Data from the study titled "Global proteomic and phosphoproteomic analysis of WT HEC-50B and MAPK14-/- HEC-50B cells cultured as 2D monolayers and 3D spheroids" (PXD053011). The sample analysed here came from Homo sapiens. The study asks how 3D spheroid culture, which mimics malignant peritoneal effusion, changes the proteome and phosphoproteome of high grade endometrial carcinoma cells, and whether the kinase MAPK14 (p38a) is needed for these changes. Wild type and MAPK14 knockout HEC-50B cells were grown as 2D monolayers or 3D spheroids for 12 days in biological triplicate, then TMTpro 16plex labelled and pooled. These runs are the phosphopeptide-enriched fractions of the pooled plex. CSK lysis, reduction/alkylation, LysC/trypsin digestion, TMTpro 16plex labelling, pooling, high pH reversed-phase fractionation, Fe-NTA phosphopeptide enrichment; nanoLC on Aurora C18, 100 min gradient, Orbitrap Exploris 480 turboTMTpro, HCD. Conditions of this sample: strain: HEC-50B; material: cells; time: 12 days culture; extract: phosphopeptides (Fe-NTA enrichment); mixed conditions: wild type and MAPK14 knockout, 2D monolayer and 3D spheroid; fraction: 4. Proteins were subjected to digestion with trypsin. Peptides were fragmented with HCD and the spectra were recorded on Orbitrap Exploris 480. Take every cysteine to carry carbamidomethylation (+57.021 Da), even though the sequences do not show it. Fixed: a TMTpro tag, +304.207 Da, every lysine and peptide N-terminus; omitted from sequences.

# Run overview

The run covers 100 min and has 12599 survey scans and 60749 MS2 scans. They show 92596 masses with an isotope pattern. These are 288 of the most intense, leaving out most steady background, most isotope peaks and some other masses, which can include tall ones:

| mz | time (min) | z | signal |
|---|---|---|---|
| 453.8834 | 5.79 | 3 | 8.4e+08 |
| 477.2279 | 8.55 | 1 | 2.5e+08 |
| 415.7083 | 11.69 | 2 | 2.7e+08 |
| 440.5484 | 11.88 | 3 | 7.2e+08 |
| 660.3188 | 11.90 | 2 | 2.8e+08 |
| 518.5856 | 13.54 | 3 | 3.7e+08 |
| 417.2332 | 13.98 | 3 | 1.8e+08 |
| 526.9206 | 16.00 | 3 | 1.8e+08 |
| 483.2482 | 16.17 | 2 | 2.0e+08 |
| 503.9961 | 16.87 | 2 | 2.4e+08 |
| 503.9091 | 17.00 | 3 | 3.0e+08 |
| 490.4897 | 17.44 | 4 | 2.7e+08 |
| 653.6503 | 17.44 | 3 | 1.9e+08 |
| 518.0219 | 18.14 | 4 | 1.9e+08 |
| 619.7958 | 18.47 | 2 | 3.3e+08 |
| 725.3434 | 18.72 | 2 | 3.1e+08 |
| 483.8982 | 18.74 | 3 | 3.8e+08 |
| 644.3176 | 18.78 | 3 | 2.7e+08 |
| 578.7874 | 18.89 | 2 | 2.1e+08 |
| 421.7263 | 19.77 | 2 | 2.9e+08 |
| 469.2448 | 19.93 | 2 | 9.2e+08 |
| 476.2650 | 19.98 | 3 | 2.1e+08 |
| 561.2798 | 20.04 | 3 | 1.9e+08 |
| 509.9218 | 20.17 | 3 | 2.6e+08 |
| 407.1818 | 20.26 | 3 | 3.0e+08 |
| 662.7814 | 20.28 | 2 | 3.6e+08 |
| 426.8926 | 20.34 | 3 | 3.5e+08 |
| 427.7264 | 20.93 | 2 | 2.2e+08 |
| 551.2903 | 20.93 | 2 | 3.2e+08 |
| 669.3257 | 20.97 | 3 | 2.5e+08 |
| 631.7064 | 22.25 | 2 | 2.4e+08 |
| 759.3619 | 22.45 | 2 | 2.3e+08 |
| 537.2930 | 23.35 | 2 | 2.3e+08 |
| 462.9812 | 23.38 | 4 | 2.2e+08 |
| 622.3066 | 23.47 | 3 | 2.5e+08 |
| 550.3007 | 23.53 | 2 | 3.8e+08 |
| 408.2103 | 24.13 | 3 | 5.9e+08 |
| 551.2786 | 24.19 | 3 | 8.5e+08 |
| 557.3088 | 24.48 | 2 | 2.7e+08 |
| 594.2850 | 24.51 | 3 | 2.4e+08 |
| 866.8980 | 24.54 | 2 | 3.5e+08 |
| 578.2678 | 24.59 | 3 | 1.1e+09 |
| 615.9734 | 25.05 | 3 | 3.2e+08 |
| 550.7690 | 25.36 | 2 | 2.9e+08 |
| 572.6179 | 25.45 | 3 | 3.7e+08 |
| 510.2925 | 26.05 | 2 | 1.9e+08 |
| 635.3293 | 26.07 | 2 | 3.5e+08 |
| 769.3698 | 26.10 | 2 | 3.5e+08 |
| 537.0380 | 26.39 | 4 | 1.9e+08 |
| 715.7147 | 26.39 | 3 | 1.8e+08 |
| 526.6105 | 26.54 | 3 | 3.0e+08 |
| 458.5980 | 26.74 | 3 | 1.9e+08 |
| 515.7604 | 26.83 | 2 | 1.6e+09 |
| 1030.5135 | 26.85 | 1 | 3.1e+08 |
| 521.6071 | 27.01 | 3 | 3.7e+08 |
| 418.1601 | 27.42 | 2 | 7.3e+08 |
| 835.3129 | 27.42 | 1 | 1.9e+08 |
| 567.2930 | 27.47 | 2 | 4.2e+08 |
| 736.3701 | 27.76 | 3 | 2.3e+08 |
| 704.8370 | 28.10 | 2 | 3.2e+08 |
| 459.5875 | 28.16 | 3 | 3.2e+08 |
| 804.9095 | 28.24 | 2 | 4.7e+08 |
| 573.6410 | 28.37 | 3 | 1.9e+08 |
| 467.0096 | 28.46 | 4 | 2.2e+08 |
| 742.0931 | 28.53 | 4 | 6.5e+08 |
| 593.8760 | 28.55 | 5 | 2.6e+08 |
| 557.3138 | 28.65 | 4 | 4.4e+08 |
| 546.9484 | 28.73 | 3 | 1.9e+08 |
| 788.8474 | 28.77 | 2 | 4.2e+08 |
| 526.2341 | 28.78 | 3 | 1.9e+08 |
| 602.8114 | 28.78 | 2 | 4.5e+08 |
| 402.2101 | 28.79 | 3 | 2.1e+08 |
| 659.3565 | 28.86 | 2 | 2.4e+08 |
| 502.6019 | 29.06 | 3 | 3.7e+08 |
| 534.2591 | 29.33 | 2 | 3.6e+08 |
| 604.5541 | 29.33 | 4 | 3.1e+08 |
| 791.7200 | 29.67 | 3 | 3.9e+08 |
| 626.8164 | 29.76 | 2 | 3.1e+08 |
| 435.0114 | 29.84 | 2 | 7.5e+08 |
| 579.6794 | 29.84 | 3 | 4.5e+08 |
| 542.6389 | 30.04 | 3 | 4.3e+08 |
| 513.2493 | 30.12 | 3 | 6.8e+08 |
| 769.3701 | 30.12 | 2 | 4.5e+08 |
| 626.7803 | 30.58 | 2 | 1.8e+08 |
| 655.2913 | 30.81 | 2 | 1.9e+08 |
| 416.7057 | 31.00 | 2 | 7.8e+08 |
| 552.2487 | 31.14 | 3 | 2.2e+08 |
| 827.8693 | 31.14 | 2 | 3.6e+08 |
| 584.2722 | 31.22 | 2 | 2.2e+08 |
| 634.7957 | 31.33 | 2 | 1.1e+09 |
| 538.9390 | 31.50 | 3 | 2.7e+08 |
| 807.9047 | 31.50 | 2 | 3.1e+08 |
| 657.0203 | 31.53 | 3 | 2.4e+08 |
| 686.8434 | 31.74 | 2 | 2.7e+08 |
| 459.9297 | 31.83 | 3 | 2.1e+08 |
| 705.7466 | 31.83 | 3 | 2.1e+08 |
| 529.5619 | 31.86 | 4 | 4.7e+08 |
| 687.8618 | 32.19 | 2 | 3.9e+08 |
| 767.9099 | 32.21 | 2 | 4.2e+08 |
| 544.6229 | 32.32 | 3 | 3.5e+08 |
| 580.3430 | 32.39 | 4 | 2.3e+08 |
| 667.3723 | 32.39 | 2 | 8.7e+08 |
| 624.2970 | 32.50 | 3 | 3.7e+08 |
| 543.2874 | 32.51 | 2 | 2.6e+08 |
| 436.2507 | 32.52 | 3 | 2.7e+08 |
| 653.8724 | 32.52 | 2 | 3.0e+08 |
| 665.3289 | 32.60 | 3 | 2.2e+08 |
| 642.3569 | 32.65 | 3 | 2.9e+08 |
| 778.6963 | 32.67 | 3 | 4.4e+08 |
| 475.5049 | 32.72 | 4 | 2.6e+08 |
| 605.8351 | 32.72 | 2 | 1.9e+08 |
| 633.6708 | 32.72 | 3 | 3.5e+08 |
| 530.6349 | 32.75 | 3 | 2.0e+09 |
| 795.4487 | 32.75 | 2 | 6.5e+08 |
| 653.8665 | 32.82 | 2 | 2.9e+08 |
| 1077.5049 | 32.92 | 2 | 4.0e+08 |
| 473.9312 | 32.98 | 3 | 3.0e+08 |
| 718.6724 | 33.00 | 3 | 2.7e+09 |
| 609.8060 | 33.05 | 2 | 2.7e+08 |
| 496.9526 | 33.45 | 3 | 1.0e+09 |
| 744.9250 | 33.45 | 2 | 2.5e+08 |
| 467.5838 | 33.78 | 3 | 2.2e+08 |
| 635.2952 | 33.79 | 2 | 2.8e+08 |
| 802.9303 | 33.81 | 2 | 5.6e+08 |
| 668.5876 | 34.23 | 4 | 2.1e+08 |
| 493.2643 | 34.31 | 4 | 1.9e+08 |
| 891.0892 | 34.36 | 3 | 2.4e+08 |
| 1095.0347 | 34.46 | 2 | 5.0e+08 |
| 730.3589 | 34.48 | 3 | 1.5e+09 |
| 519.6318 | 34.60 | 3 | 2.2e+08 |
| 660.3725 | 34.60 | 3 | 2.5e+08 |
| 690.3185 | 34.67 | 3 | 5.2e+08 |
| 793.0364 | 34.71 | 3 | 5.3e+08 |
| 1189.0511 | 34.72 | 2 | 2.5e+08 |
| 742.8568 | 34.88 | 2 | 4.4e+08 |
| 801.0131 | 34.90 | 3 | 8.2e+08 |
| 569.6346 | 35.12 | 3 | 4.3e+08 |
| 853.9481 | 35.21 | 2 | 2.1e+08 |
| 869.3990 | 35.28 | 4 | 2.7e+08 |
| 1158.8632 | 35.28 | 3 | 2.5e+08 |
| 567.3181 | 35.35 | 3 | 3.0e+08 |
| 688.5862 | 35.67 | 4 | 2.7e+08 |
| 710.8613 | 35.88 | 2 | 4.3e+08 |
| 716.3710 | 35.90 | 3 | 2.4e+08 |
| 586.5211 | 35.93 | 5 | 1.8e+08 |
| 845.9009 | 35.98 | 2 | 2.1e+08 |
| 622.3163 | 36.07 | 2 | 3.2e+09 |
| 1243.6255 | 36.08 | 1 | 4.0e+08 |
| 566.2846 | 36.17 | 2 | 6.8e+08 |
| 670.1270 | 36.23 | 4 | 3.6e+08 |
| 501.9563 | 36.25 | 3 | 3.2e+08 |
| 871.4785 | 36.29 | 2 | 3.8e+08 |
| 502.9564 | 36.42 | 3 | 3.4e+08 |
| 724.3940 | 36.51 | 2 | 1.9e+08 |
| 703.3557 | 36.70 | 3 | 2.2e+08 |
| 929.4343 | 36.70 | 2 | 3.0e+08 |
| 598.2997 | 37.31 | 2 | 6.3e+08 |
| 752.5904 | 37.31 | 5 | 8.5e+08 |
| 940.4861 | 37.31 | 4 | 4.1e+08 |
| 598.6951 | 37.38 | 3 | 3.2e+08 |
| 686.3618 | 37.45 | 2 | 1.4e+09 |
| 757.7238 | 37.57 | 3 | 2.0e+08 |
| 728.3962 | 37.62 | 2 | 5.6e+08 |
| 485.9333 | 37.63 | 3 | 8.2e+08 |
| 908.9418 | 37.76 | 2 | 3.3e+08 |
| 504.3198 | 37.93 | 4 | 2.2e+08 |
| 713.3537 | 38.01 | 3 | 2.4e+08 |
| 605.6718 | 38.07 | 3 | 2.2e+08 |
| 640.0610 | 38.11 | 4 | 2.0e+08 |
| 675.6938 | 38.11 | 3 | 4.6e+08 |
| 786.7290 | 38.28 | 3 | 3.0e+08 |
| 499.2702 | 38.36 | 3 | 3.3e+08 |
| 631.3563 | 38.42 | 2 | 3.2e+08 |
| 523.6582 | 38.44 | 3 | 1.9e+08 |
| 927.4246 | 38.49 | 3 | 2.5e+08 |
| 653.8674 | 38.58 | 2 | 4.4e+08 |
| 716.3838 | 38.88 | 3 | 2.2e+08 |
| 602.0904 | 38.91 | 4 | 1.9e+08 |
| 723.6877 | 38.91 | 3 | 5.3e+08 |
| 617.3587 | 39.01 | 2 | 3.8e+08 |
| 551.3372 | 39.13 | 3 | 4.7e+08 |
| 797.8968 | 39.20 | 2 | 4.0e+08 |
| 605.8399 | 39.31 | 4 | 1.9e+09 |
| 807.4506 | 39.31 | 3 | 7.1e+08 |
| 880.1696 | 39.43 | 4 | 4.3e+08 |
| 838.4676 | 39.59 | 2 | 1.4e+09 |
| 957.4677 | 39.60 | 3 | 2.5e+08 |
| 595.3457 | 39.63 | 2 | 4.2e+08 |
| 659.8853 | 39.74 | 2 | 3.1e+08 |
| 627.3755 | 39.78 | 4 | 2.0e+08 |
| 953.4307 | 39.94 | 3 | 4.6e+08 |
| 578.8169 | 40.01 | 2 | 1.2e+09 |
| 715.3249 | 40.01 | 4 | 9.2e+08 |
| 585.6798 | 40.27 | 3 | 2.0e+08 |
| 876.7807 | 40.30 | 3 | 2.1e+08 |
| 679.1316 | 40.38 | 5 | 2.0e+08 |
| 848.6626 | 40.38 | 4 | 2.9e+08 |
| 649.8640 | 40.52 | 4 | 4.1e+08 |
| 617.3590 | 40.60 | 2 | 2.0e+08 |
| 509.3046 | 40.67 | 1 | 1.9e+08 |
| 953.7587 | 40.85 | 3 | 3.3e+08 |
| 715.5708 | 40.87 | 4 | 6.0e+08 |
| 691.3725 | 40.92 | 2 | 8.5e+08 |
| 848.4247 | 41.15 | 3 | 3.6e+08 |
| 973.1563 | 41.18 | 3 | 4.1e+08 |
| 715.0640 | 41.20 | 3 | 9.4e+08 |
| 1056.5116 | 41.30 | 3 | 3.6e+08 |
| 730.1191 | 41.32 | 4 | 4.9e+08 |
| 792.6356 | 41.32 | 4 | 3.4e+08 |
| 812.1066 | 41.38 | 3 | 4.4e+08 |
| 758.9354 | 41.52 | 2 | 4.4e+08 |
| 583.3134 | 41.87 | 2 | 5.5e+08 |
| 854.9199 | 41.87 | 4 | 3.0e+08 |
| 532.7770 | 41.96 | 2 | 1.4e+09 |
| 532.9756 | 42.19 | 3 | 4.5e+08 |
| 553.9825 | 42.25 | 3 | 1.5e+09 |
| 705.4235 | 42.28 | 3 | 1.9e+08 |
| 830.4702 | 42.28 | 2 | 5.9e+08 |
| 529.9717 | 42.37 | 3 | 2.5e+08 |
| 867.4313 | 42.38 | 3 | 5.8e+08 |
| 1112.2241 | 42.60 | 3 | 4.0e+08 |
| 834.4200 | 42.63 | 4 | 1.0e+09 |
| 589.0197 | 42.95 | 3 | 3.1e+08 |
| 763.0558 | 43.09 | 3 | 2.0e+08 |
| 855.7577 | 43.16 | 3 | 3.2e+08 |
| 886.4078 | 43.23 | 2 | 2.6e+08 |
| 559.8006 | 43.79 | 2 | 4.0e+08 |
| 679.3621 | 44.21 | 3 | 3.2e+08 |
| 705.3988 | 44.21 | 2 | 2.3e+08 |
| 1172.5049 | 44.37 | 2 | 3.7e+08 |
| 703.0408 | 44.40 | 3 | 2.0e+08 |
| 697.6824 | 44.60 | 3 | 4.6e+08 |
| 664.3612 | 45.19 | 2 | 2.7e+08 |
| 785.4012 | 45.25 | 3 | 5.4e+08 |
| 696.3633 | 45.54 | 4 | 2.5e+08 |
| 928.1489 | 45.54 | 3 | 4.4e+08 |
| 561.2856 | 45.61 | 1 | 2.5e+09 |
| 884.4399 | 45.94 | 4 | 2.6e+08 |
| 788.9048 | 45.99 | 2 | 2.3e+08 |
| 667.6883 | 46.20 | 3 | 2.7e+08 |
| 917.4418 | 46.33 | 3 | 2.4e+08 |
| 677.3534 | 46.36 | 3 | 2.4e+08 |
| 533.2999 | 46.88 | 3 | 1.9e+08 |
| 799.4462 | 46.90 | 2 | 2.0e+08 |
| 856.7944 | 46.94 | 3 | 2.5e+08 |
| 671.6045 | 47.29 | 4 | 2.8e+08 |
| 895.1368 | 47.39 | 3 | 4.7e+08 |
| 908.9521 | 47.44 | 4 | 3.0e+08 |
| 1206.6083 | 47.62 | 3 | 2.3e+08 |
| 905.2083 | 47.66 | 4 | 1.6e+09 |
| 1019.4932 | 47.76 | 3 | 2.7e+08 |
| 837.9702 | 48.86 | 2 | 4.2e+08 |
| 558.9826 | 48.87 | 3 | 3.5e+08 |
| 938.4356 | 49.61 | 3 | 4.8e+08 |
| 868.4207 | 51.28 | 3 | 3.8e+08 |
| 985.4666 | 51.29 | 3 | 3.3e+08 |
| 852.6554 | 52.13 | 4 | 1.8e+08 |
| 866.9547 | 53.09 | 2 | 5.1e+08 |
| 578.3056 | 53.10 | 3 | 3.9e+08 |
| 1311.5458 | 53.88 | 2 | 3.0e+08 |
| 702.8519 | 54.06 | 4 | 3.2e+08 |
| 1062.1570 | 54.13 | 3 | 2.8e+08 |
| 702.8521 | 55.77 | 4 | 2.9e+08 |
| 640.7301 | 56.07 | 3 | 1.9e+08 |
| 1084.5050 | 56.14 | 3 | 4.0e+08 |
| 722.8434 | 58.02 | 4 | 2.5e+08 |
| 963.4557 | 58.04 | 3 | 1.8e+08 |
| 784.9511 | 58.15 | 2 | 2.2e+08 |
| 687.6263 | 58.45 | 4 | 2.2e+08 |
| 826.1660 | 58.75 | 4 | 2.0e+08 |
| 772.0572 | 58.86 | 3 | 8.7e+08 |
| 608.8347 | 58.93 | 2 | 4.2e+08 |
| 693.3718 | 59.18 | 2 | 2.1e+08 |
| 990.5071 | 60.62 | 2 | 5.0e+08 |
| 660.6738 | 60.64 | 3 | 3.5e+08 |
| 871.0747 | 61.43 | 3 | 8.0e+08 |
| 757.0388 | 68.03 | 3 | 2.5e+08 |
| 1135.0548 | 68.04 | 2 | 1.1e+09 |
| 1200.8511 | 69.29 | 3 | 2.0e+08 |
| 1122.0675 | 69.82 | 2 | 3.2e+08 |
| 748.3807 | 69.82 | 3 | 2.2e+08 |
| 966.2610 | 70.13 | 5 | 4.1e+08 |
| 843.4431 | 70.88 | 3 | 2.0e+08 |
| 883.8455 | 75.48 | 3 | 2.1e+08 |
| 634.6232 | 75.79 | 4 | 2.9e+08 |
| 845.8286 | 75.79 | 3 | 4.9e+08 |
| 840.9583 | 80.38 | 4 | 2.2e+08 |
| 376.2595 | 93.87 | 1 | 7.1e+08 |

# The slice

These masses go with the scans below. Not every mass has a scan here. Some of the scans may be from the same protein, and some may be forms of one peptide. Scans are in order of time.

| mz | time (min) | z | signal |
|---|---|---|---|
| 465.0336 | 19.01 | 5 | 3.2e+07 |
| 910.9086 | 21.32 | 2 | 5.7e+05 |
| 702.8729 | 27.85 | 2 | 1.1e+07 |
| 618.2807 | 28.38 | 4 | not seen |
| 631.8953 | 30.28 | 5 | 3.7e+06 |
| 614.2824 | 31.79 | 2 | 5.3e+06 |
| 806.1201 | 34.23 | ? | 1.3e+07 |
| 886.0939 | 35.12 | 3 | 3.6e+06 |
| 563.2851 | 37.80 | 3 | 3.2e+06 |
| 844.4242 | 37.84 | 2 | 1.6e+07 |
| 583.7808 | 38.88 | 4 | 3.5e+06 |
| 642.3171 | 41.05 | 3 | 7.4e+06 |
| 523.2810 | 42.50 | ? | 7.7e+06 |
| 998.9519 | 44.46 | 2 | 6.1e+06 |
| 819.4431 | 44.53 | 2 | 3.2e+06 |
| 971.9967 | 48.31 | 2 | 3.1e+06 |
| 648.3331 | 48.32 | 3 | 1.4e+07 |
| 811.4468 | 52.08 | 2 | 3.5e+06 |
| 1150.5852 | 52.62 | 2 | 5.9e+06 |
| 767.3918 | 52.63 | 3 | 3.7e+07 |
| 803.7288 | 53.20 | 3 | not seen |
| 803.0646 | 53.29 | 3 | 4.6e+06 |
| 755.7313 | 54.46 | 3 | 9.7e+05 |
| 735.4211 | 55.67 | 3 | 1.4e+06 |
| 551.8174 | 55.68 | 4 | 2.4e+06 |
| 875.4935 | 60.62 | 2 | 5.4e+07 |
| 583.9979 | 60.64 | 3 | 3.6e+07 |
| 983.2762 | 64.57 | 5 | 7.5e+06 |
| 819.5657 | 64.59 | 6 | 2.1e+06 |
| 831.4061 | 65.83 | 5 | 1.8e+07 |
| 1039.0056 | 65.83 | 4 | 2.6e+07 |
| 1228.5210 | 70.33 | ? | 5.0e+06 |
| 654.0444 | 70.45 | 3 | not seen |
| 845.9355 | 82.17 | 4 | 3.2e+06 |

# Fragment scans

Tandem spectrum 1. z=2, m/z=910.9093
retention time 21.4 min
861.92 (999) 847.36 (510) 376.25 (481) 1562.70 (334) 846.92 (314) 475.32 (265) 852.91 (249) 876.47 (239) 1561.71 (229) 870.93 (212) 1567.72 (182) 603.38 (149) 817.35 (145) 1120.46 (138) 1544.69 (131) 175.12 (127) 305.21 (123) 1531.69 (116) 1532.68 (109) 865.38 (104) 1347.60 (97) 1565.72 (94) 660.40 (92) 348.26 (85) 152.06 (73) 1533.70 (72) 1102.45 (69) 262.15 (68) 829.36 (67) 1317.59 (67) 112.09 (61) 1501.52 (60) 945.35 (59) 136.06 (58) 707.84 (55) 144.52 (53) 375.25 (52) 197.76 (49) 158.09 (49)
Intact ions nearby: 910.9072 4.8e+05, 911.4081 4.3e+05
Fragment assignments: 112.09 imm(R-17), 158.09 y1-17, 175.12 y1, 262.15 y2, 305.21 tag ion, 348.26 a1, 376.25 b1, 475.32 b2, 603.38 b3, 660.40 b4, 847.36 y10-98, 861.92 p-98^2, 876.47 b6, 1120.46 y13-98, 1347.60 y15-98
What it could be:
1. AVQGTDGGGGSNSS[+79.9663]SR (confidence 0.30)
2. AVQGTDGGGGS[+79.9663]NSSSR (confidence 0.30)
3. AVQGTDGGGGSNS[+79.9663]SSR (confidence 0.25)
4. AVQGTDGGGGSNSSS[+79.9663]R (confidence 0.05)

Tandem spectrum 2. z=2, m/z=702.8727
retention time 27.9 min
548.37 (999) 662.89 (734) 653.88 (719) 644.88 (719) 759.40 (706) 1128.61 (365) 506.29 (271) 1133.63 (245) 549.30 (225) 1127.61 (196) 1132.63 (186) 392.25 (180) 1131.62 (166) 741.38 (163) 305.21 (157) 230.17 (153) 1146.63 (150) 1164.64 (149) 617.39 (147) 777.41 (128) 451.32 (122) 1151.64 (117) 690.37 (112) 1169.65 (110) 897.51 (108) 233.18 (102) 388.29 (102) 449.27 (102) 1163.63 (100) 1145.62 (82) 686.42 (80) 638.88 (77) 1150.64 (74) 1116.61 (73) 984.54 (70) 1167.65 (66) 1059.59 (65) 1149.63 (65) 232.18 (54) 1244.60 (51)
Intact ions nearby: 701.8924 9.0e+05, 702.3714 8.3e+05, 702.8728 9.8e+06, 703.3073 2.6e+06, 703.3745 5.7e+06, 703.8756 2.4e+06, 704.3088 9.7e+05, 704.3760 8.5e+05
Fragment assignments: 305.21 tag ion, 392.25 b1, 449.27 b2, 451.32 y1, 506.29 b3, 548.37 y2, 617.39 y3-98, 653.88 p-98^2, 690.37 b5, 759.40 b6-98
What it could be:
1. SGGPSS[+79.9663]PK (confidence 0.99)

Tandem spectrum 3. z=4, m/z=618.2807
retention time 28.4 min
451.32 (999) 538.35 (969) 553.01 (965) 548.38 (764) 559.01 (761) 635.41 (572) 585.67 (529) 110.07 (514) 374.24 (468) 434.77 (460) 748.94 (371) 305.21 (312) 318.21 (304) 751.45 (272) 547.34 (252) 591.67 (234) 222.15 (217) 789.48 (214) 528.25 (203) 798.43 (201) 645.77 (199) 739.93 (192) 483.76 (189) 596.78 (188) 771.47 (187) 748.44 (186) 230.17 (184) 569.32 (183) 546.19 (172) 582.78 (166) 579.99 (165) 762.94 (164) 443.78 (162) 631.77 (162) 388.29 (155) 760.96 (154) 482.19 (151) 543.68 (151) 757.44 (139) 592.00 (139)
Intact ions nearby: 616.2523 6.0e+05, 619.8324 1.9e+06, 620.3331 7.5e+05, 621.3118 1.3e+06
Fragment assignments: 110.07 imm(H), 305.21 tag ion, 318.21 y3^2, 451.32 y1, 528.25 b7-98^2, 538.35 y2, 546.19 internal PM[+15.9949]ADD, 596.78 b8-98^2, 635.41 y3, 645.77 b8^2
What it could be:
1. S[+79.9663]PASCHEHPM[+15.9949]ADDPSK (confidence 0.85)
2. something else (confidence 0.15)

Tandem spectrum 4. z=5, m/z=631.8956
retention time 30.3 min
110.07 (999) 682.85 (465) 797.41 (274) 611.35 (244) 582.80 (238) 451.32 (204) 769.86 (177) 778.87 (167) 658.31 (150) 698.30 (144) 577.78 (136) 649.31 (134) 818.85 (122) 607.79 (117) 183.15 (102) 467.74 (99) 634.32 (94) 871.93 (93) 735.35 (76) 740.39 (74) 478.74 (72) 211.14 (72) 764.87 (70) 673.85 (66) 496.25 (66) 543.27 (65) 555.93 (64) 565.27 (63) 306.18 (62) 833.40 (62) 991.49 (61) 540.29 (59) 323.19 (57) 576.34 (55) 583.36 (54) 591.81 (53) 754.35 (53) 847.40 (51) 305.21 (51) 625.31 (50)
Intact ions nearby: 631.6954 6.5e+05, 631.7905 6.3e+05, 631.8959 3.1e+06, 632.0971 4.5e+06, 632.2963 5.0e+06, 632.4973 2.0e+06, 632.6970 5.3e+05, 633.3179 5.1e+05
Fragment assignments: 110.07 imm(H), 183.15 internal PL-28, 211.14 internal PL, 305.21 tag ion, 306.18 y2^2, 323.19 b3-98^2, 451.32 y1, 467.74 y5^2, 478.74 b6-98^2, 496.25 y6^2, 543.27 b7-98^2, 576.34 b2, 577.78 y7^2, 607.79 b8-98^2, 611.35 y2, 625.31 y8-18^2, 634.32 y8^2, 673.85 y9-18^2, 682.85 y9^2, 698.30 b9-18^2, 735.35 b11-98^2, 740.39 y3, 778.87 b12-98^2, 797.41 y4, 818.85 b12-18^2, 847.40 b13-98^2, 871.93 y13^2, 991.49 y6
What it could be:
1. RDS[+79.9663]SSHEETPGSHPLYGHGECK (confidence 0.75)
2. RDSSS[+79.9663]HEETPGSHPLYGHGECK (confidence 0.10)
3. RDSS[+79.9663]SHEETPGSHPLYGHGECK (confidence 0.10)

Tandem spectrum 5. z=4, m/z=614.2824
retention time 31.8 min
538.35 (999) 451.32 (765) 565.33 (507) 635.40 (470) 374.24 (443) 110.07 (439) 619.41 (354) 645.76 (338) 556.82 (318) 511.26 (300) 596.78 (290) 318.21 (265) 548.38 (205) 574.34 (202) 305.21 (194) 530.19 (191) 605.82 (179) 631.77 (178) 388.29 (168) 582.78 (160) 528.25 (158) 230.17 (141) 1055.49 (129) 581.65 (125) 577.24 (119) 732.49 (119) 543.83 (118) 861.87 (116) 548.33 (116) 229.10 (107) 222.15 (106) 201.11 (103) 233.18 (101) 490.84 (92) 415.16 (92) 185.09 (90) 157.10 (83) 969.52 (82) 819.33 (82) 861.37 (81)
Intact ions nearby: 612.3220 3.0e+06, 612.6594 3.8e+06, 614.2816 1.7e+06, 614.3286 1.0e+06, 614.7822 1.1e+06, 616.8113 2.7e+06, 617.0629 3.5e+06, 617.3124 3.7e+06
Compared with scan 3, this peptide measures about 15.99 Da lighter. Recurring here: that scan's b8^2, y1, y2, y3 and y3^2.
Fragment assignments: 110.07 imm(H), 157.10 internal PS-28, 185.09 internal PS, 201.11 internal PM-28, 229.10 internal PM, 305.21 tag ion, 318.21 y3^2, 415.16 internal PMAD, 451.32 y1, 528.25 b7-98^2, 530.19 internal PMADD, 538.35 y2, 577.24 b7^2, 596.78 b8-98^2, 635.40 y3, 645.76 b8^2, 861.37 b13-98^2, 861.87 b13-98^2+i, 1055.49 b7-98
What it could be:
1. S[+79.9663]PASCHEHPMADDPSK (confidence 0.85)
2. something else (confidence 0.15)

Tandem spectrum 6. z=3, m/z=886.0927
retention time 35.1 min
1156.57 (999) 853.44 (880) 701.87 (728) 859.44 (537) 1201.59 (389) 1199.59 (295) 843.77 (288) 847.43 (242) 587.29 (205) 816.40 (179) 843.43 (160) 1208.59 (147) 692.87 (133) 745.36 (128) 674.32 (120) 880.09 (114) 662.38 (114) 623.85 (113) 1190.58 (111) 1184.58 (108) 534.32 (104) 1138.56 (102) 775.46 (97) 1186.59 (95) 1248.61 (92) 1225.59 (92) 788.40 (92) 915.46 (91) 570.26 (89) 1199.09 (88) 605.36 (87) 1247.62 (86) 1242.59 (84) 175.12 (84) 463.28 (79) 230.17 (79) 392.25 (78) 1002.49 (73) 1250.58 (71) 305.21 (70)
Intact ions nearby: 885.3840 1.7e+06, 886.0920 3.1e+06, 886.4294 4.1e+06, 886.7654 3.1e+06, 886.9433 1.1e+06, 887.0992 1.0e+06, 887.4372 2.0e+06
Fragment assignments: 175.12 y1, 305.21 tag ion, 392.25 b1, 463.28 b2, 534.32 b3, 570.26 y7-17, 587.29 y7, 605.36 b4, 623.85 b12^2, 662.38 b5, 674.32 y8, 701.87 b14-98^2, 745.36 y9, 775.46 b6, 816.40 y10, 853.44 p-98^3, 880.09 p-18^3, 915.46 y11, 1002.49 y12, 1138.56 y14-18, 1156.57 y14, 1225.59 y15-98
What it could be:
1. SAAAGLGGGGSRSS[+79.9663]PGSVAASPSGGGGR (confidence 0.85)
2. something else (confidence 0.15)

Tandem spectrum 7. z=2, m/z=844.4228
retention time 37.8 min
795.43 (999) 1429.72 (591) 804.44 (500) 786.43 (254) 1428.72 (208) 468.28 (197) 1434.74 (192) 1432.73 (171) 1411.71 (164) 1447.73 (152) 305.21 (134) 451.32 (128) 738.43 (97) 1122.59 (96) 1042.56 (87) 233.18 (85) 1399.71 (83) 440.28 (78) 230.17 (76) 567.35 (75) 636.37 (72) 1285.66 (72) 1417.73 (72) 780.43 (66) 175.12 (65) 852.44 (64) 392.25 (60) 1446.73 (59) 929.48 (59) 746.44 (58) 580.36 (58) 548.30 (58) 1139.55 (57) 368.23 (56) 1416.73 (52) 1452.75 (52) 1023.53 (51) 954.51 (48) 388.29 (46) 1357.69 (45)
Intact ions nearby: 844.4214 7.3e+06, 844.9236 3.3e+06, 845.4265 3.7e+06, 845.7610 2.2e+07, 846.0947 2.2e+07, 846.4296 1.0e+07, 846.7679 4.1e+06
Fragment assignments: 305.21 tag ion, 440.28 a1, 451.32 y1, 468.28 b1, 567.35 b2, 580.36 y2, 636.37 b3-98, 738.43 y4, 795.43 p-98^2, 852.44 b5-98, 954.51 y6, 1023.53 y7-98, 1122.59 y8-98, 1139.55 b8-98
What it could be:
1. YVS[+79.9663]SEGTEK (confidence 0.90)

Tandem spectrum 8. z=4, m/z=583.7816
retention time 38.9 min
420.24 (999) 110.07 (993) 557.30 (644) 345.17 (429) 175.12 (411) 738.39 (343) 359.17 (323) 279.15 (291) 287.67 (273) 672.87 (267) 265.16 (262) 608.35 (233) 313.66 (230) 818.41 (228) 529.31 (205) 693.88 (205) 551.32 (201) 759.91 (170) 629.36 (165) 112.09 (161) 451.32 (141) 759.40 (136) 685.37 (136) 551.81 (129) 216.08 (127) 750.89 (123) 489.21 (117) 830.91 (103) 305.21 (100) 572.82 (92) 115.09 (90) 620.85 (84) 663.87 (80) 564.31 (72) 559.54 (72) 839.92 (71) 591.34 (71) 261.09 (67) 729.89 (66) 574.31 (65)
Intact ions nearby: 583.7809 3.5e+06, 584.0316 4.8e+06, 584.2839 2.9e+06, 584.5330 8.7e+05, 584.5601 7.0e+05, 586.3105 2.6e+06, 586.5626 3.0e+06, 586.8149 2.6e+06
Fragment assignments: 110.07 imm(H), 112.09 imm(R-17), 175.12 y1, 261.09 internal ME, 279.15 b2^2, 305.21 tag ion, 359.17 b3^2, 420.24 b1, 489.21 b5^2, 529.31 a2, 557.30 b2, 572.82 y9-98^2, 574.31 y4-17, 591.34 y4, 629.36 y10-98^2, 693.88 y11-98^2, 759.40 y12-98^2, 759.91 y12-98^2+i
What it could be:
1. DHCMEITIRNS[+79.9663]PYRR (confidence 0.75)
2. DHCMEIT[+79.9663]IRNSPYRR (confidence 0.20)

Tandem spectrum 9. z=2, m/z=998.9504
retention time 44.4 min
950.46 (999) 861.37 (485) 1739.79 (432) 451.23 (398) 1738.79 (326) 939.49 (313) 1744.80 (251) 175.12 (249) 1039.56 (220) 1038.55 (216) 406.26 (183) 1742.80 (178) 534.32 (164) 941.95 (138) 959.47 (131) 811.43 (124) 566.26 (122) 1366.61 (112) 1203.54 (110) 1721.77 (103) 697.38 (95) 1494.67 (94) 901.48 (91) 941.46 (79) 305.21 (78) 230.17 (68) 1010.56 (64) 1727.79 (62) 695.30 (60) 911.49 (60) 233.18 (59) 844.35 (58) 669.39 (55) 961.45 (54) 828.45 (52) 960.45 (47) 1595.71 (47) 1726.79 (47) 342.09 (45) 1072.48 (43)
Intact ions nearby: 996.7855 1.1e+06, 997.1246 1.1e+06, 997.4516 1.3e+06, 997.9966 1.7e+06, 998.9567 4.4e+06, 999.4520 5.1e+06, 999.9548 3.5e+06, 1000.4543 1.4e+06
Fragment assignments: 175.12 y1, 305.21 tag ion, 406.26 b1, 451.23 y3, 534.32 b2, 566.26 y4, 669.39 a3, 695.30 y5, 697.38 b3, 811.43 b4, 861.37 y7-98, 911.49 a5, 939.49 b5, 960.45 y8-98, 961.45 y8-98+i, 1010.56 a6, 1038.55 b6, 1039.56 b6+i
What it could be:
1. TQYNQVPS[+79.9663]EDFER (confidence 0.99)

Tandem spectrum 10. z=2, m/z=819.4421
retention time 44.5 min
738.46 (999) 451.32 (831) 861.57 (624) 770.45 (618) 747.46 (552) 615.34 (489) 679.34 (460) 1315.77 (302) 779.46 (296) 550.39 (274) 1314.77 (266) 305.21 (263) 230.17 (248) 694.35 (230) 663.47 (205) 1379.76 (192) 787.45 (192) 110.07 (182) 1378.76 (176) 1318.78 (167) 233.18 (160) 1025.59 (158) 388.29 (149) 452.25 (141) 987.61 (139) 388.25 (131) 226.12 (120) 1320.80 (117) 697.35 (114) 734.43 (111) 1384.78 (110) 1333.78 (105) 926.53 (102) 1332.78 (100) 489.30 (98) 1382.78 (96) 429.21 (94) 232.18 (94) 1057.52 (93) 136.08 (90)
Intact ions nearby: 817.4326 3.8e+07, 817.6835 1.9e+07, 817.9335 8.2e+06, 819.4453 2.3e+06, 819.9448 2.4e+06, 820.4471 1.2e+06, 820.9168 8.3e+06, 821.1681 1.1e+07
Fragment assignments: 305.21 tag ion, 451.32 y1, 452.25 b1, 489.30 b2-64, 550.39 y2, 663.47 y3, 679.34 b4-98, 770.45 p-98^2, 787.45 p-64^2, 861.57 y5, 987.61 y7-98
What it could be:
1. M[+15.9949]TGS[+79.9663]PTLVK (confidence 0.95)

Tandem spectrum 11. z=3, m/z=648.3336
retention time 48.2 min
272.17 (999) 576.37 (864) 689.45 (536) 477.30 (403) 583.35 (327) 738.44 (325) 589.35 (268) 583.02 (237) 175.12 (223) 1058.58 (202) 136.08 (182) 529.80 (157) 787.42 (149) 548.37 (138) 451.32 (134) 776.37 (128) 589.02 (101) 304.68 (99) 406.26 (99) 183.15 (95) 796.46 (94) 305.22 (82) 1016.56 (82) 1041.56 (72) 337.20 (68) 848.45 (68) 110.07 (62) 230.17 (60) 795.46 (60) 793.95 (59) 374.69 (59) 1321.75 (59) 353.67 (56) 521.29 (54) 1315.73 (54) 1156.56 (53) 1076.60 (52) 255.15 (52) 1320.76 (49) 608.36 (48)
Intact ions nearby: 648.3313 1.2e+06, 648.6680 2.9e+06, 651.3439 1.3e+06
Fragment assignments: 175.12 y1, 255.15 y2-17, 272.17 y2, 304.68 y5-98^2, 305.22 tag ion, 353.67 y5^2, 406.26 b1, 477.30 b2, 548.37 a3, 576.37 b3, 608.36 y5-98, 689.45 b4, 787.42 b12-98^2, 1156.56 y10-98
What it could be:
1. TAVIPINGS[+79.9663]PRT[+79.9663]PR (confidence 0.99)

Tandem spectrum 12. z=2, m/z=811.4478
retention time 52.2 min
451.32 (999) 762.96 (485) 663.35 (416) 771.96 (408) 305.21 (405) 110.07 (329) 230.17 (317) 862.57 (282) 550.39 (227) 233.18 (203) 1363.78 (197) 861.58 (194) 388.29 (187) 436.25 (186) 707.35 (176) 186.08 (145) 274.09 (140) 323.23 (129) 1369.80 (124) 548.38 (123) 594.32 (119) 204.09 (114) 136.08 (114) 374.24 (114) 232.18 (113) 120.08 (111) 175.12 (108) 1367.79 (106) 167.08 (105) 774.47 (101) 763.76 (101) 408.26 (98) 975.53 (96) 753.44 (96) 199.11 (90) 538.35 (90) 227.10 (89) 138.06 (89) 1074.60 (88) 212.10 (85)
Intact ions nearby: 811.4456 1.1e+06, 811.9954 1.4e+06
Against scan 10, the neutral mass is about 15.99 Da lighter. Recurring here: that scan's y1, y2 and y5. Moved by the same mass: that scan's b1 to 436.25.
Fragment assignments: 305.21 tag ion, 408.26 a1, 436.25 b1, 451.32 y1, 550.39 y2, 594.32 b3, 663.35 b4-98, 861.58 y5
What it could be:
1. MTGS[+79.9663]PTLVK (confidence 0.99)

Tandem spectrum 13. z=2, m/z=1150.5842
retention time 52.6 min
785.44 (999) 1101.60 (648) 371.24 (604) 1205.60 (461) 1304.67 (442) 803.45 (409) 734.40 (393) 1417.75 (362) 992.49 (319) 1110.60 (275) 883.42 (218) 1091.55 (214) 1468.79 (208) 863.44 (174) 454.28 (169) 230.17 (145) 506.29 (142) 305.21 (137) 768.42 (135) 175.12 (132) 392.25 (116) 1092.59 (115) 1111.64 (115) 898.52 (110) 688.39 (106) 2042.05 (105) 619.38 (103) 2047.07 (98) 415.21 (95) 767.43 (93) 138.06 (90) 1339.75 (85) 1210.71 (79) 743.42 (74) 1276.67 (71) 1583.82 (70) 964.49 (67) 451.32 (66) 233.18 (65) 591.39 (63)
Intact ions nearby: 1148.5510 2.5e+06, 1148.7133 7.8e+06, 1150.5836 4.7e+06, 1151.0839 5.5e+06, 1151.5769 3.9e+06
Fragment assignments: 175.12 y1, 305.21 tag ion, 371.24 y3, 392.25 b1, 454.28 y4-98, 506.29 b2, 619.38 b3, 688.39 y6-98, 734.40 b4, 785.44 y7-98, 863.44 b5, 883.42 y7, 898.52 y8-98, 964.49 a6, 992.49 b6, 1091.55 b7, 1101.60 p-98^2, 1111.64 y10-98, 1205.60 b8, 1210.71 y11-98, 1276.67 a9, 1304.67 b9, 1339.75 y12-98, 1417.75 b10, 1468.79 y13-98, 1583.82 y14-98
What it could be:
1. SNLDEEVNVIPPHT[+79.9663]PVR (confidence 0.99)

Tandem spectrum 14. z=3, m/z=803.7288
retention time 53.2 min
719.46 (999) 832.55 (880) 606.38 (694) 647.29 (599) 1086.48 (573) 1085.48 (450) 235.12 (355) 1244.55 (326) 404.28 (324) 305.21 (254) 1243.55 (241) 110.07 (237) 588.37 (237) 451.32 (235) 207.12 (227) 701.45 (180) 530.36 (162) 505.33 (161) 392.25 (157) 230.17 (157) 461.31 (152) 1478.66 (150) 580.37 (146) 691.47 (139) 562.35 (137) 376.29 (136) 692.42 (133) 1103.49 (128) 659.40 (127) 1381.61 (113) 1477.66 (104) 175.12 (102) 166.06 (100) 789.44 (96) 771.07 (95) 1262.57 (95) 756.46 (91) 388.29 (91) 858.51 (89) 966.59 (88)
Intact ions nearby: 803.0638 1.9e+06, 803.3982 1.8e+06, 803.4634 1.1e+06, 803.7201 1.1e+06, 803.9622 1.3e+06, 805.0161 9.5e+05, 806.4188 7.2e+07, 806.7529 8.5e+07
Fragment assignments: 110.07 imm(H), 175.12 y1, 207.12 internal PH-28, 235.12 internal PH, 305.21 tag ion, 392.25 b1, 505.33 b2, 562.35 b8^2, 588.37 b3-18, 606.38 b3, 647.29 y5, 691.47 a4, 701.45 b4-18, 719.46 b4, 832.55 b5, 1085.48 y10-98, 1086.48 y10-98+i, 1243.55 y12-98, 1244.55 y12-98+i, 1477.66 y14-98, 1478.66 y14-98+i
What it could be:
1. SLTLLPHGTPNSAS[+79.9663]PCSQR via the M+2 peak (confidence 0.65)
2. SLTLLPHGT[+79.9663]PNSASPCSQR via the M+2 peak (confidence 0.20)
3. SLTLLPHGTPNS[+79.9663]ASPCSQR via the M+2 peak (confidence 0.10)

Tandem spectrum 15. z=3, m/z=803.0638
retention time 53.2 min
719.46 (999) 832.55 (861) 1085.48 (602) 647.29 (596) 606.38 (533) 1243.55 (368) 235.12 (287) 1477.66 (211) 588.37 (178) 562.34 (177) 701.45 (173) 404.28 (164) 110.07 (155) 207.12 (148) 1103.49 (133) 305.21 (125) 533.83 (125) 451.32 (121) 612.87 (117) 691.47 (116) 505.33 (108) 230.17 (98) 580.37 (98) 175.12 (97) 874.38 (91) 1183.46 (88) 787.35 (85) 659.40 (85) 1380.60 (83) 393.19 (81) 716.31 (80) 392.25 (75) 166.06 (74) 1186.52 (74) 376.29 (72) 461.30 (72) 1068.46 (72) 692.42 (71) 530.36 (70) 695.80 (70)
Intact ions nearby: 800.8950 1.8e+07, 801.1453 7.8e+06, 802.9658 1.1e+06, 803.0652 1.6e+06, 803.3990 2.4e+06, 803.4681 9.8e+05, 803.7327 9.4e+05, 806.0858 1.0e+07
Fragment assignments: 110.07 imm(H), 175.12 y1, 207.12 internal PH-28, 235.12 internal PH, 305.21 tag ion, 392.25 b1, 393.19 internal PHGT, 505.33 b2, 533.83 b7^2, 562.34 b8^2, 588.37 b3-18, 606.38 b3, 612.87 b9^2, 647.29 y5, 691.47 a4, 701.45 b4-18, 716.31 y6-98, 719.46 b4, 787.35 y7-98, 832.55 b5, 874.38 y8-98, 1085.48 y10-98, 1183.46 y10, 1186.52 y11-98, 1243.55 y12-98, 1380.60 y13-98, 1477.66 y14-98
What it could be:
1. SLTLLPHGTPNSAS[+79.9663]PCSQR (confidence 0.98)

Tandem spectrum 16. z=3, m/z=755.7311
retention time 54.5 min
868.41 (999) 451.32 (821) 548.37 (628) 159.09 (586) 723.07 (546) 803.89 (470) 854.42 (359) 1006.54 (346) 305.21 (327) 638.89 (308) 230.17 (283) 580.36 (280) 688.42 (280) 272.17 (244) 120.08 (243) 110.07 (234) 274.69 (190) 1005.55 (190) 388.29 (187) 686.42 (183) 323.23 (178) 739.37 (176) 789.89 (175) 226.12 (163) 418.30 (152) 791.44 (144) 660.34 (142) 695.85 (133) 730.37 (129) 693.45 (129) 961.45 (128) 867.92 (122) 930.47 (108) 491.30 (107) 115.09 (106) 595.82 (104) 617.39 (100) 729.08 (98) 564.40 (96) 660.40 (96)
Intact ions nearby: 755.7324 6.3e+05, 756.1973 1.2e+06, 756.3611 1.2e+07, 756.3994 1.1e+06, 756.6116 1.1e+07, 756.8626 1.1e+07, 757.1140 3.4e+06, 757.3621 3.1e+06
Fragment assignments: 305.21 tag ion, 418.30 b1, 451.32 y1, 564.40 y2, 660.40 b3, 723.07 p-98^3, 791.44 b4
What it could be:
1. INQMVCNS[+79.9663]DRVLK (confidence 0.90)

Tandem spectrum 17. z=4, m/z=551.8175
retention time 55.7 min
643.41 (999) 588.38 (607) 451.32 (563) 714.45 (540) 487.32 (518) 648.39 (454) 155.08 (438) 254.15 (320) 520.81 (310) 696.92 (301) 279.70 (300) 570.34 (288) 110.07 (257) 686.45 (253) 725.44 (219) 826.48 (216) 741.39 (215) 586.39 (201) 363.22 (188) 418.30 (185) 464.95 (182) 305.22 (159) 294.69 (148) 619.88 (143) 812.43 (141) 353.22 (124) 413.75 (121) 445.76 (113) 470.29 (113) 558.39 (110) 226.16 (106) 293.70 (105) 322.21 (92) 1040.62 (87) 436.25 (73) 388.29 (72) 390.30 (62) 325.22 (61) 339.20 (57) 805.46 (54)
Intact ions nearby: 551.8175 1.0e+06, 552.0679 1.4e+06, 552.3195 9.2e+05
Fragment assignments: 110.07 imm(H), 155.08 internal PG, 254.15 internal PGV, 294.69 y2^2, 305.22 tag ion, 353.22 internal PGVV, 363.22 y3^2, 390.30 a1, 413.75 y4^2, 418.30 b1, 451.32 y1, 464.95 y10^3, 470.29 y5^2, 487.32 b2-98, 520.81 y6^2, 570.34 y7^2, 586.39 b3-98, 588.38 y2, 619.88 y8^2, 643.41 b4-98, 648.39 y9^2, 696.92 y10^2, 714.45 b5-98, 725.44 y3, 741.39 b4, 812.43 b5, 826.48 y4, 1040.62 y6
What it could be:
1. LS[+79.9663]VGAPGVVTITHHK (confidence 0.99)

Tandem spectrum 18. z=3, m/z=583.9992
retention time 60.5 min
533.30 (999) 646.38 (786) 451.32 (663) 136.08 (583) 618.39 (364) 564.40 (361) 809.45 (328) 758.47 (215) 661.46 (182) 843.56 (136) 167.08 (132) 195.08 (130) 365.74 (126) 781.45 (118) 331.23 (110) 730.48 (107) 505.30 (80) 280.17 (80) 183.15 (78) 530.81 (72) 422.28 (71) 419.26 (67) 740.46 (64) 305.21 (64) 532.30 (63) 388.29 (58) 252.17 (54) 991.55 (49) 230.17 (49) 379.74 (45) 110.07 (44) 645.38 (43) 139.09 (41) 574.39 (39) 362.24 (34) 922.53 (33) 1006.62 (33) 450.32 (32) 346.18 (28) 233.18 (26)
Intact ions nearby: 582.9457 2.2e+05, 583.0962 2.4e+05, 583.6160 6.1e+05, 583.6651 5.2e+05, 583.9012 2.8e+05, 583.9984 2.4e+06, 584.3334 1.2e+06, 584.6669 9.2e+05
Fragment assignments: 136.08 imm(Y), 305.21 tag ion, 331.23 y3^2, 362.24 b1, 365.74 y4-98^2, 419.26 b2, 422.28 y5-98^2, 451.32 y1, 505.30 a3, 533.30 b3, 564.40 y2, 618.39 a4, 646.38 b4, 661.46 y3, 730.48 y4-98, 781.45 a5, 809.45 b5, 843.56 y5-98, 922.53 b6, 991.55 b7-98, 1006.62 y6-98
What it could be:
1. GGNIYIS[+79.9663]PLK (confidence 0.99)

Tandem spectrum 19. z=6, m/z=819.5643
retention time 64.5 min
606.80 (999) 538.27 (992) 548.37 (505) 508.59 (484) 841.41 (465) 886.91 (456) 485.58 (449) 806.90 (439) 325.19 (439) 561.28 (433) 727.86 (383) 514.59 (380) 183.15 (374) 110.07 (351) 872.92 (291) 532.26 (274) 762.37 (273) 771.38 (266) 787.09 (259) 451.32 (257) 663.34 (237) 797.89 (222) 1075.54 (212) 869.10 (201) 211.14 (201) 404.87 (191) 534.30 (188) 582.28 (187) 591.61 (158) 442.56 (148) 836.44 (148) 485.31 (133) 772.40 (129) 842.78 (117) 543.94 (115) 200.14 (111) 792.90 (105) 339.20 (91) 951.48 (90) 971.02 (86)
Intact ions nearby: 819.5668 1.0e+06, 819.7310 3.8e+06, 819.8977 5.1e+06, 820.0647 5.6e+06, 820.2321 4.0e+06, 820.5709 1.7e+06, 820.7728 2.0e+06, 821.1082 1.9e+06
Fragment assignments: 110.07 imm(H), 183.15 internal PL-28, 211.14 internal PL, 325.19 internal PLN, 339.20 internal PLQ, 404.87 b8^3, 442.56 b9^3, 451.32 y1, 485.31 y6-98^2, 485.58 b10^3, 514.59 b11^3, 534.30 y6^2, 538.27 b7^2, 548.37 y2, 591.61 b13^3, 606.80 b8^2, 663.34 b9^2, 727.86 b10^2, 762.37 b11-18^2, 771.38 b11^2, 772.40 y10-98^2, 797.89 b12-18^2, 806.90 b12^2, 886.91 b13^2, 951.48 y14-98^2, 1075.54 b7
What it could be:
1. DREGPTDHLESACPLNLPLQNNHTAADMYLS[+79.9663]PVRS[+79.9663]PK (confidence 0.75)
2. DREGPTDHLESACPLNLPLQNNHTAADMY[+79.9663]LSPVRS[+79.9663]PK (confidence 0.10)
3. something else (confidence 0.15)

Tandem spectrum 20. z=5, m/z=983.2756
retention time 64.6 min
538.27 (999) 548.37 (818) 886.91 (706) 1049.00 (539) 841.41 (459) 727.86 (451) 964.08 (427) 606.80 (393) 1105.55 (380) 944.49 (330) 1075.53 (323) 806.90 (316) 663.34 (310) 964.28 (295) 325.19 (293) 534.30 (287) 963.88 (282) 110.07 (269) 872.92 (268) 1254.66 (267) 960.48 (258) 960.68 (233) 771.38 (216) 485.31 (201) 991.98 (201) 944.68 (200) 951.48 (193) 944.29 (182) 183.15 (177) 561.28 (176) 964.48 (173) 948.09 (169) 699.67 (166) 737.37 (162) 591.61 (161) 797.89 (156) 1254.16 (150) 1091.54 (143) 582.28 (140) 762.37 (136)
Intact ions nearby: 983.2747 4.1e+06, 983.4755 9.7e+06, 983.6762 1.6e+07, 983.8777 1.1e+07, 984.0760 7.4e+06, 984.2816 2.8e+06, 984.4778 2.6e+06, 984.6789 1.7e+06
Fragment assignments: 110.07 imm(H), 325.19 internal PLN, 485.31 y6-98^2, 534.30 y6^2, 538.27 b7^2, 548.37 y2, 591.61 b13^3, 606.80 b8^2, 663.34 b9^2, 699.67 b16^3, 727.86 b10^2, 737.37 b17^3, 762.37 b11-18^2, 771.38 b11^2, 797.89 b12-18^2, 806.90 b12^2, 886.91 b13^2, 951.48 y14-98^2, 991.98 b15^2, 1049.00 b16^2, 1075.53 b7, 1105.55 b17^2
What it could be:
1. DREGPTDHLESACPLNLPLQNNHTAADMYLS[+79.9663]PVRS[+79.9663]PK (confidence 0.75)
2. DREGPTDHLESACPLNLPLQNNHTAADMY[+79.9663]LSPVRS[+79.9663]PK (confidence 0.05)
3. DREGPTDHLESACPLNLPLQNNHT[+79.9663]AADMYLSPVRS[+79.9663]PK (confidence 0.05)

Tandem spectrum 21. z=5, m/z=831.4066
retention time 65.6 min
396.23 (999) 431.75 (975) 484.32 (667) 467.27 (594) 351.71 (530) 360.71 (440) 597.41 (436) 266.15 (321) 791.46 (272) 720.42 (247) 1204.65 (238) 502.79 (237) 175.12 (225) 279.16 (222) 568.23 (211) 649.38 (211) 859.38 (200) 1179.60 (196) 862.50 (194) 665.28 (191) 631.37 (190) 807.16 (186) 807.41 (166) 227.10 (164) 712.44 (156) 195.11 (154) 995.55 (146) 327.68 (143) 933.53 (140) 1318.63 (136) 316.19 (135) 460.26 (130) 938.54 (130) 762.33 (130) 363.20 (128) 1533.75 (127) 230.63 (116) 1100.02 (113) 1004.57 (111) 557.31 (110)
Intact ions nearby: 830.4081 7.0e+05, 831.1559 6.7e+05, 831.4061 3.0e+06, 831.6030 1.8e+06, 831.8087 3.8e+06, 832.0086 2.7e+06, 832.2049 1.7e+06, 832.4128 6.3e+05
Fragment assignments: 175.12 y1, 266.15 internal PPA, 363.20 internal PPAP, 460.26 internal PPAPP, 484.32 y4, 557.31 internal PPAPPP, 568.23 internal PPEED, 597.41 y5, 631.37 b4-18, 649.38 b4, 665.28 internal PPPEED, 712.44 y6, 720.42 b5, 791.46 b6, 862.50 b7, 933.53 b8, 938.54 y8, 995.55 y9, 1004.57 b9, 1179.60 y11-98, 1204.65 b11, 1533.75 y14-98
What it could be:
1. TAATAAAAAAEPPAPPPPPPPEEDPEQDS[+79.9663]GPEDLPLVR (confidence 0.90)

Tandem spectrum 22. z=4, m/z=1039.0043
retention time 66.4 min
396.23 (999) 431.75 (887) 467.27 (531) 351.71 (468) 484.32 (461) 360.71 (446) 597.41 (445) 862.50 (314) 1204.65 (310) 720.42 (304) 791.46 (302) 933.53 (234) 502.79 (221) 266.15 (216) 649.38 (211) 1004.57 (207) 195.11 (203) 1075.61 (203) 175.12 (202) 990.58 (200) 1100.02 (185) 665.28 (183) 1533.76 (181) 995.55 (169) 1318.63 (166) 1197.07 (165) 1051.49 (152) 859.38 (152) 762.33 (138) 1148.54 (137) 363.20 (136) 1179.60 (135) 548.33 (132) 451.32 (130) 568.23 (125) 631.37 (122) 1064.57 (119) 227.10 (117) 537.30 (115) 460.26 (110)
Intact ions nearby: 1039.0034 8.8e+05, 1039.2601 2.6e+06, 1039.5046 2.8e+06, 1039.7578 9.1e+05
Same neutral mass as scan 21, in a different charge state. The peaks in common include scan 21's b7, b8, b9, b11, y1, y4, y5 and y9.
Fragment assignments: 175.12 y1, 266.15 internal PPA, 363.20 internal PPAP, 460.26 internal PPAPP, 484.32 y4, 548.33 b3, 568.23 internal PPEED, 597.41 y5, 631.37 b4-18, 649.38 b4, 665.28 internal PPPEED, 720.42 b5, 791.46 b6, 862.50 b7, 933.53 b8, 995.55 y9, 1004.57 b9, 1064.57 y10-98, 1075.61 b10, 1179.60 y11-98, 1204.65 b11, 1533.76 y14-98
What it could be:
1. TAATAAAAAAEPPAPPPPPPPEEDPEQDS[+79.9663]GPEDLPLVR (confidence 0.90)

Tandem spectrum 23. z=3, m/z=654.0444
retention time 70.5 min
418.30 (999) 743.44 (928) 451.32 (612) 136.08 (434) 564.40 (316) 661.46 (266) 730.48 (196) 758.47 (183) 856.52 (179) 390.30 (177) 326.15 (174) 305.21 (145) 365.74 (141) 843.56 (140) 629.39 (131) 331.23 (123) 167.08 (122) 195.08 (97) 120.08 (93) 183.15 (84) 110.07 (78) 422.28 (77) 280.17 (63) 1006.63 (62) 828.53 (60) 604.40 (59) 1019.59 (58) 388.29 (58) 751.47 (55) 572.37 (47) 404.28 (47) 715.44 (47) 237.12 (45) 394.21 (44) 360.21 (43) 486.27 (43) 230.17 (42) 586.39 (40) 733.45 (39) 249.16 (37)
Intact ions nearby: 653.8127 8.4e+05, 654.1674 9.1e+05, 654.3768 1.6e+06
Against scan 18, this peptide measures about 210.14 Da heavier. The peaks in common include scan 18's y1, y2, y3 and y3^2. Moved by the same mass: scan 18's b1 to 572.37 (b3 here), b2 to 629.39 (b4 here), b3 to 743.44 (b5 here), b4 to 856.52 (b6 here), b5 to 1019.59 (b7 here).
Fragment assignments: 136.08 imm(Y), 305.21 tag ion, 326.15 internal PGGN, 331.23 y3^2, 365.74 y4-98^2, 390.30 a1, 418.30 b1, 422.28 y5-98^2, 451.32 y1, 564.40 y2, 572.37 b3, 629.39 b4, 661.46 y3, 715.44 a5, 730.48 y4-98, 743.44 b5, 828.53 a6, 843.56 y5-98, 856.52 b6, 1006.63 y6-98, 1019.59 b7
What it could be:
1. IPGGNIYIS[+79.9663]PLK (confidence 0.99)

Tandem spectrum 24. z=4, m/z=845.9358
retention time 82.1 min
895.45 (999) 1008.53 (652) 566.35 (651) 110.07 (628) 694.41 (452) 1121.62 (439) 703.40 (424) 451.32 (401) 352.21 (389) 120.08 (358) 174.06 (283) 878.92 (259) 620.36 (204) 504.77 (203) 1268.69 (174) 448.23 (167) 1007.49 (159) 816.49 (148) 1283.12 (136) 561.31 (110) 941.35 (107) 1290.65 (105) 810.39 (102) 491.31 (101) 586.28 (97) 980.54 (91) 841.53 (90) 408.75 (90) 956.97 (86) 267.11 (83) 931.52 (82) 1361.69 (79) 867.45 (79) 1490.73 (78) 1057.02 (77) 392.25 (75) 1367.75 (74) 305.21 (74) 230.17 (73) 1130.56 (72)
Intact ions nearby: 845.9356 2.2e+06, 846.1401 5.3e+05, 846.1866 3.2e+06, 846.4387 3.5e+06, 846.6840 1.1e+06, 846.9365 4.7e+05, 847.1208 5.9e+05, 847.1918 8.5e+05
Fragment assignments: 110.07 imm(H), 120.08 imm(F), 267.11 internal HE, 305.21 tag ion, 352.21 y3^2, 392.25 b1, 408.75 y4^2, 451.32 y1, 491.31 b2, 566.35 y2, 586.28 y12^3, 620.36 b3, 703.40 y3, 810.39 y11^2, 816.49 y4, 867.45 a5, 878.92 y12^2, 895.45 b5, 931.52 y5, 956.97 y14^2, 980.54 a6, 1007.49 y15^2, 1008.53 b6, 1057.02 y16^2, 1121.62 b7, 1130.56 y17^2, 1268.69 b8, 1283.12 b20^2, 1290.65 y8, 1361.69 y9, 1367.75 b9, 1490.73 y10
What it could be:
1. SVEGW[+31.9898]ILFVTGVHEEATEEDIHDK (confidence 0.90)

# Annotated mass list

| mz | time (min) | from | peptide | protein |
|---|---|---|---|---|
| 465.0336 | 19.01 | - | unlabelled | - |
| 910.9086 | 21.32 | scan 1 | AVQGTDGGGGSNSS[+79.9663]SR (site uncertain) | OSBPL10 |
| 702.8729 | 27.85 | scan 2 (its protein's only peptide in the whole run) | SGGPSS[+79.9663]PK | TATDN2 (rests on one peptide) |
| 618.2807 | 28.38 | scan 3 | S[+79.9663]PASCHEHPM[+15.9949]ADDPSK | OSBPL10 |
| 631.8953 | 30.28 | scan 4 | RDS[+79.9663]SSHEETPGSHPLYGHGECK (site uncertain) | FOXP4 |
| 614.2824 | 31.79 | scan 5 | S[+79.9663]PASCHEHPMADDPSK | OSBPL10 |
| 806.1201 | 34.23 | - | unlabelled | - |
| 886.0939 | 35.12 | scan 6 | SAAAGLGGGGSRSS[+79.9663]PGSVAASPSGGGGR | OSBPL10 |
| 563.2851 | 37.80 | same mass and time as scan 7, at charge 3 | YVS[+79.9663]SEGTEK | - |
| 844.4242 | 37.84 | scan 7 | YVS[+79.9663]SEGTEK | - |
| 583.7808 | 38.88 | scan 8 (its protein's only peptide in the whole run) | DHCMEITIRNS[+79.9663]PYRR (site uncertain) | CDK11A (rests on one peptide) |
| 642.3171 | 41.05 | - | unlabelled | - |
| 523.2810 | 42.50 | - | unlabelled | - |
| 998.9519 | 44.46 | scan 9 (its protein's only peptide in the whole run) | TQYNQVPS[+79.9663]EDFER | CXADR (rests on one peptide) |
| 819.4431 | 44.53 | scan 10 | M[+15.9949]TGS[+79.9663]PTLVK | FOXP4 |
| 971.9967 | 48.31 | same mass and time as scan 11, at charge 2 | TAVIPINGS[+79.9663]PRT[+79.9663]PR | RB1 |
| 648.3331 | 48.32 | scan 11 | TAVIPINGS[+79.9663]PRT[+79.9663]PR | RB1 |
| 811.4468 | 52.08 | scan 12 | MTGS[+79.9663]PTLVK | FOXP4 |
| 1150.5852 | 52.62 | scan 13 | SNLDEEVNVIPPHT[+79.9663]PVR | RB1 |
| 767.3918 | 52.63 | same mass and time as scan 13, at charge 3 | SNLDEEVNVIPPHT[+79.9663]PVR | RB1 |
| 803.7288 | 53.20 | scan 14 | SLTLLPHGTPNSAS[+79.9663]PCSQR via the M+2 peak (site uncertain) | OSBPL10 |
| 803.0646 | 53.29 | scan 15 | SLTLLPHGTPNSAS[+79.9663]PCSQR | OSBPL10 |
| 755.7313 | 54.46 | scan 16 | INQMVCNS[+79.9663]DRVLK | RB1 |
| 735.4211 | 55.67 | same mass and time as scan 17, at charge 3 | LS[+79.9663]VGAPGVVTITHHK | OSBPL10 |
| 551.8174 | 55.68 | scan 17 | LS[+79.9663]VGAPGVVTITHHK | OSBPL10 |
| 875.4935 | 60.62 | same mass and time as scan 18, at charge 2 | GGNIYIS[+79.9663]PLK | RB1 |
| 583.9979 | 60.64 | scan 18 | GGNIYIS[+79.9663]PLK | RB1 |
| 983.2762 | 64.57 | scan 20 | DREGPTDHLESACPLNLPLQNNHTAADMYLS[+79.9663]PVRS[+79.9663]PK (site uncertain) | RB1 |
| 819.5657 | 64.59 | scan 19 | DREGPTDHLESACPLNLPLQNNHTAADMYLS[+79.9663]PVRS[+79.9663]PK (site uncertain) | RB1 |
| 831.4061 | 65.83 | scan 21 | TAATAAAAAAEPPAPPPPPPPEEDPEQDS[+79.9663]GPEDLPLVR | RB1 |
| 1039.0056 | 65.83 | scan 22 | TAATAAAAAAEPPAPPPPPPPEEDPEQDS[+79.9663]GPEDLPLVR | RB1 |
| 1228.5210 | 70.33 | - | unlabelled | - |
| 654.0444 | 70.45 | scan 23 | IPGGNIYIS[+79.9663]PLK | RB1 |
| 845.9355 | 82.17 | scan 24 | SVEGW[+31.9898]ILFVTGVHEEATEEDIHDK | RBM8A |

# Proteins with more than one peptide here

- Scans 1, 3, 5, 6, 14, 15 and 17: 5 peptides of Oxysterol-binding protein-related protein 10 (OSBPL10, Q9BXB5). These scans cover residues 4-19, 44-71, 188-206, 208-222 and 507-522 of its 764 residues.
- Scans 4, 10 and 12: 2 peptides of Forkhead box protein P4 (FOXP4, Q8IVH2). These scans cover residues 289-310 and 551-559 of its 680 residues.
- Scans 11, 13, 16, 18, 19, 20, 21, 22 and 23: 7 peptides of Retinoblastoma-associated protein (RB1, P06400). These scans cover residues 9-46, 241-254, 360-376, 578-614, 799-810 and 848-860 of its 928 residues.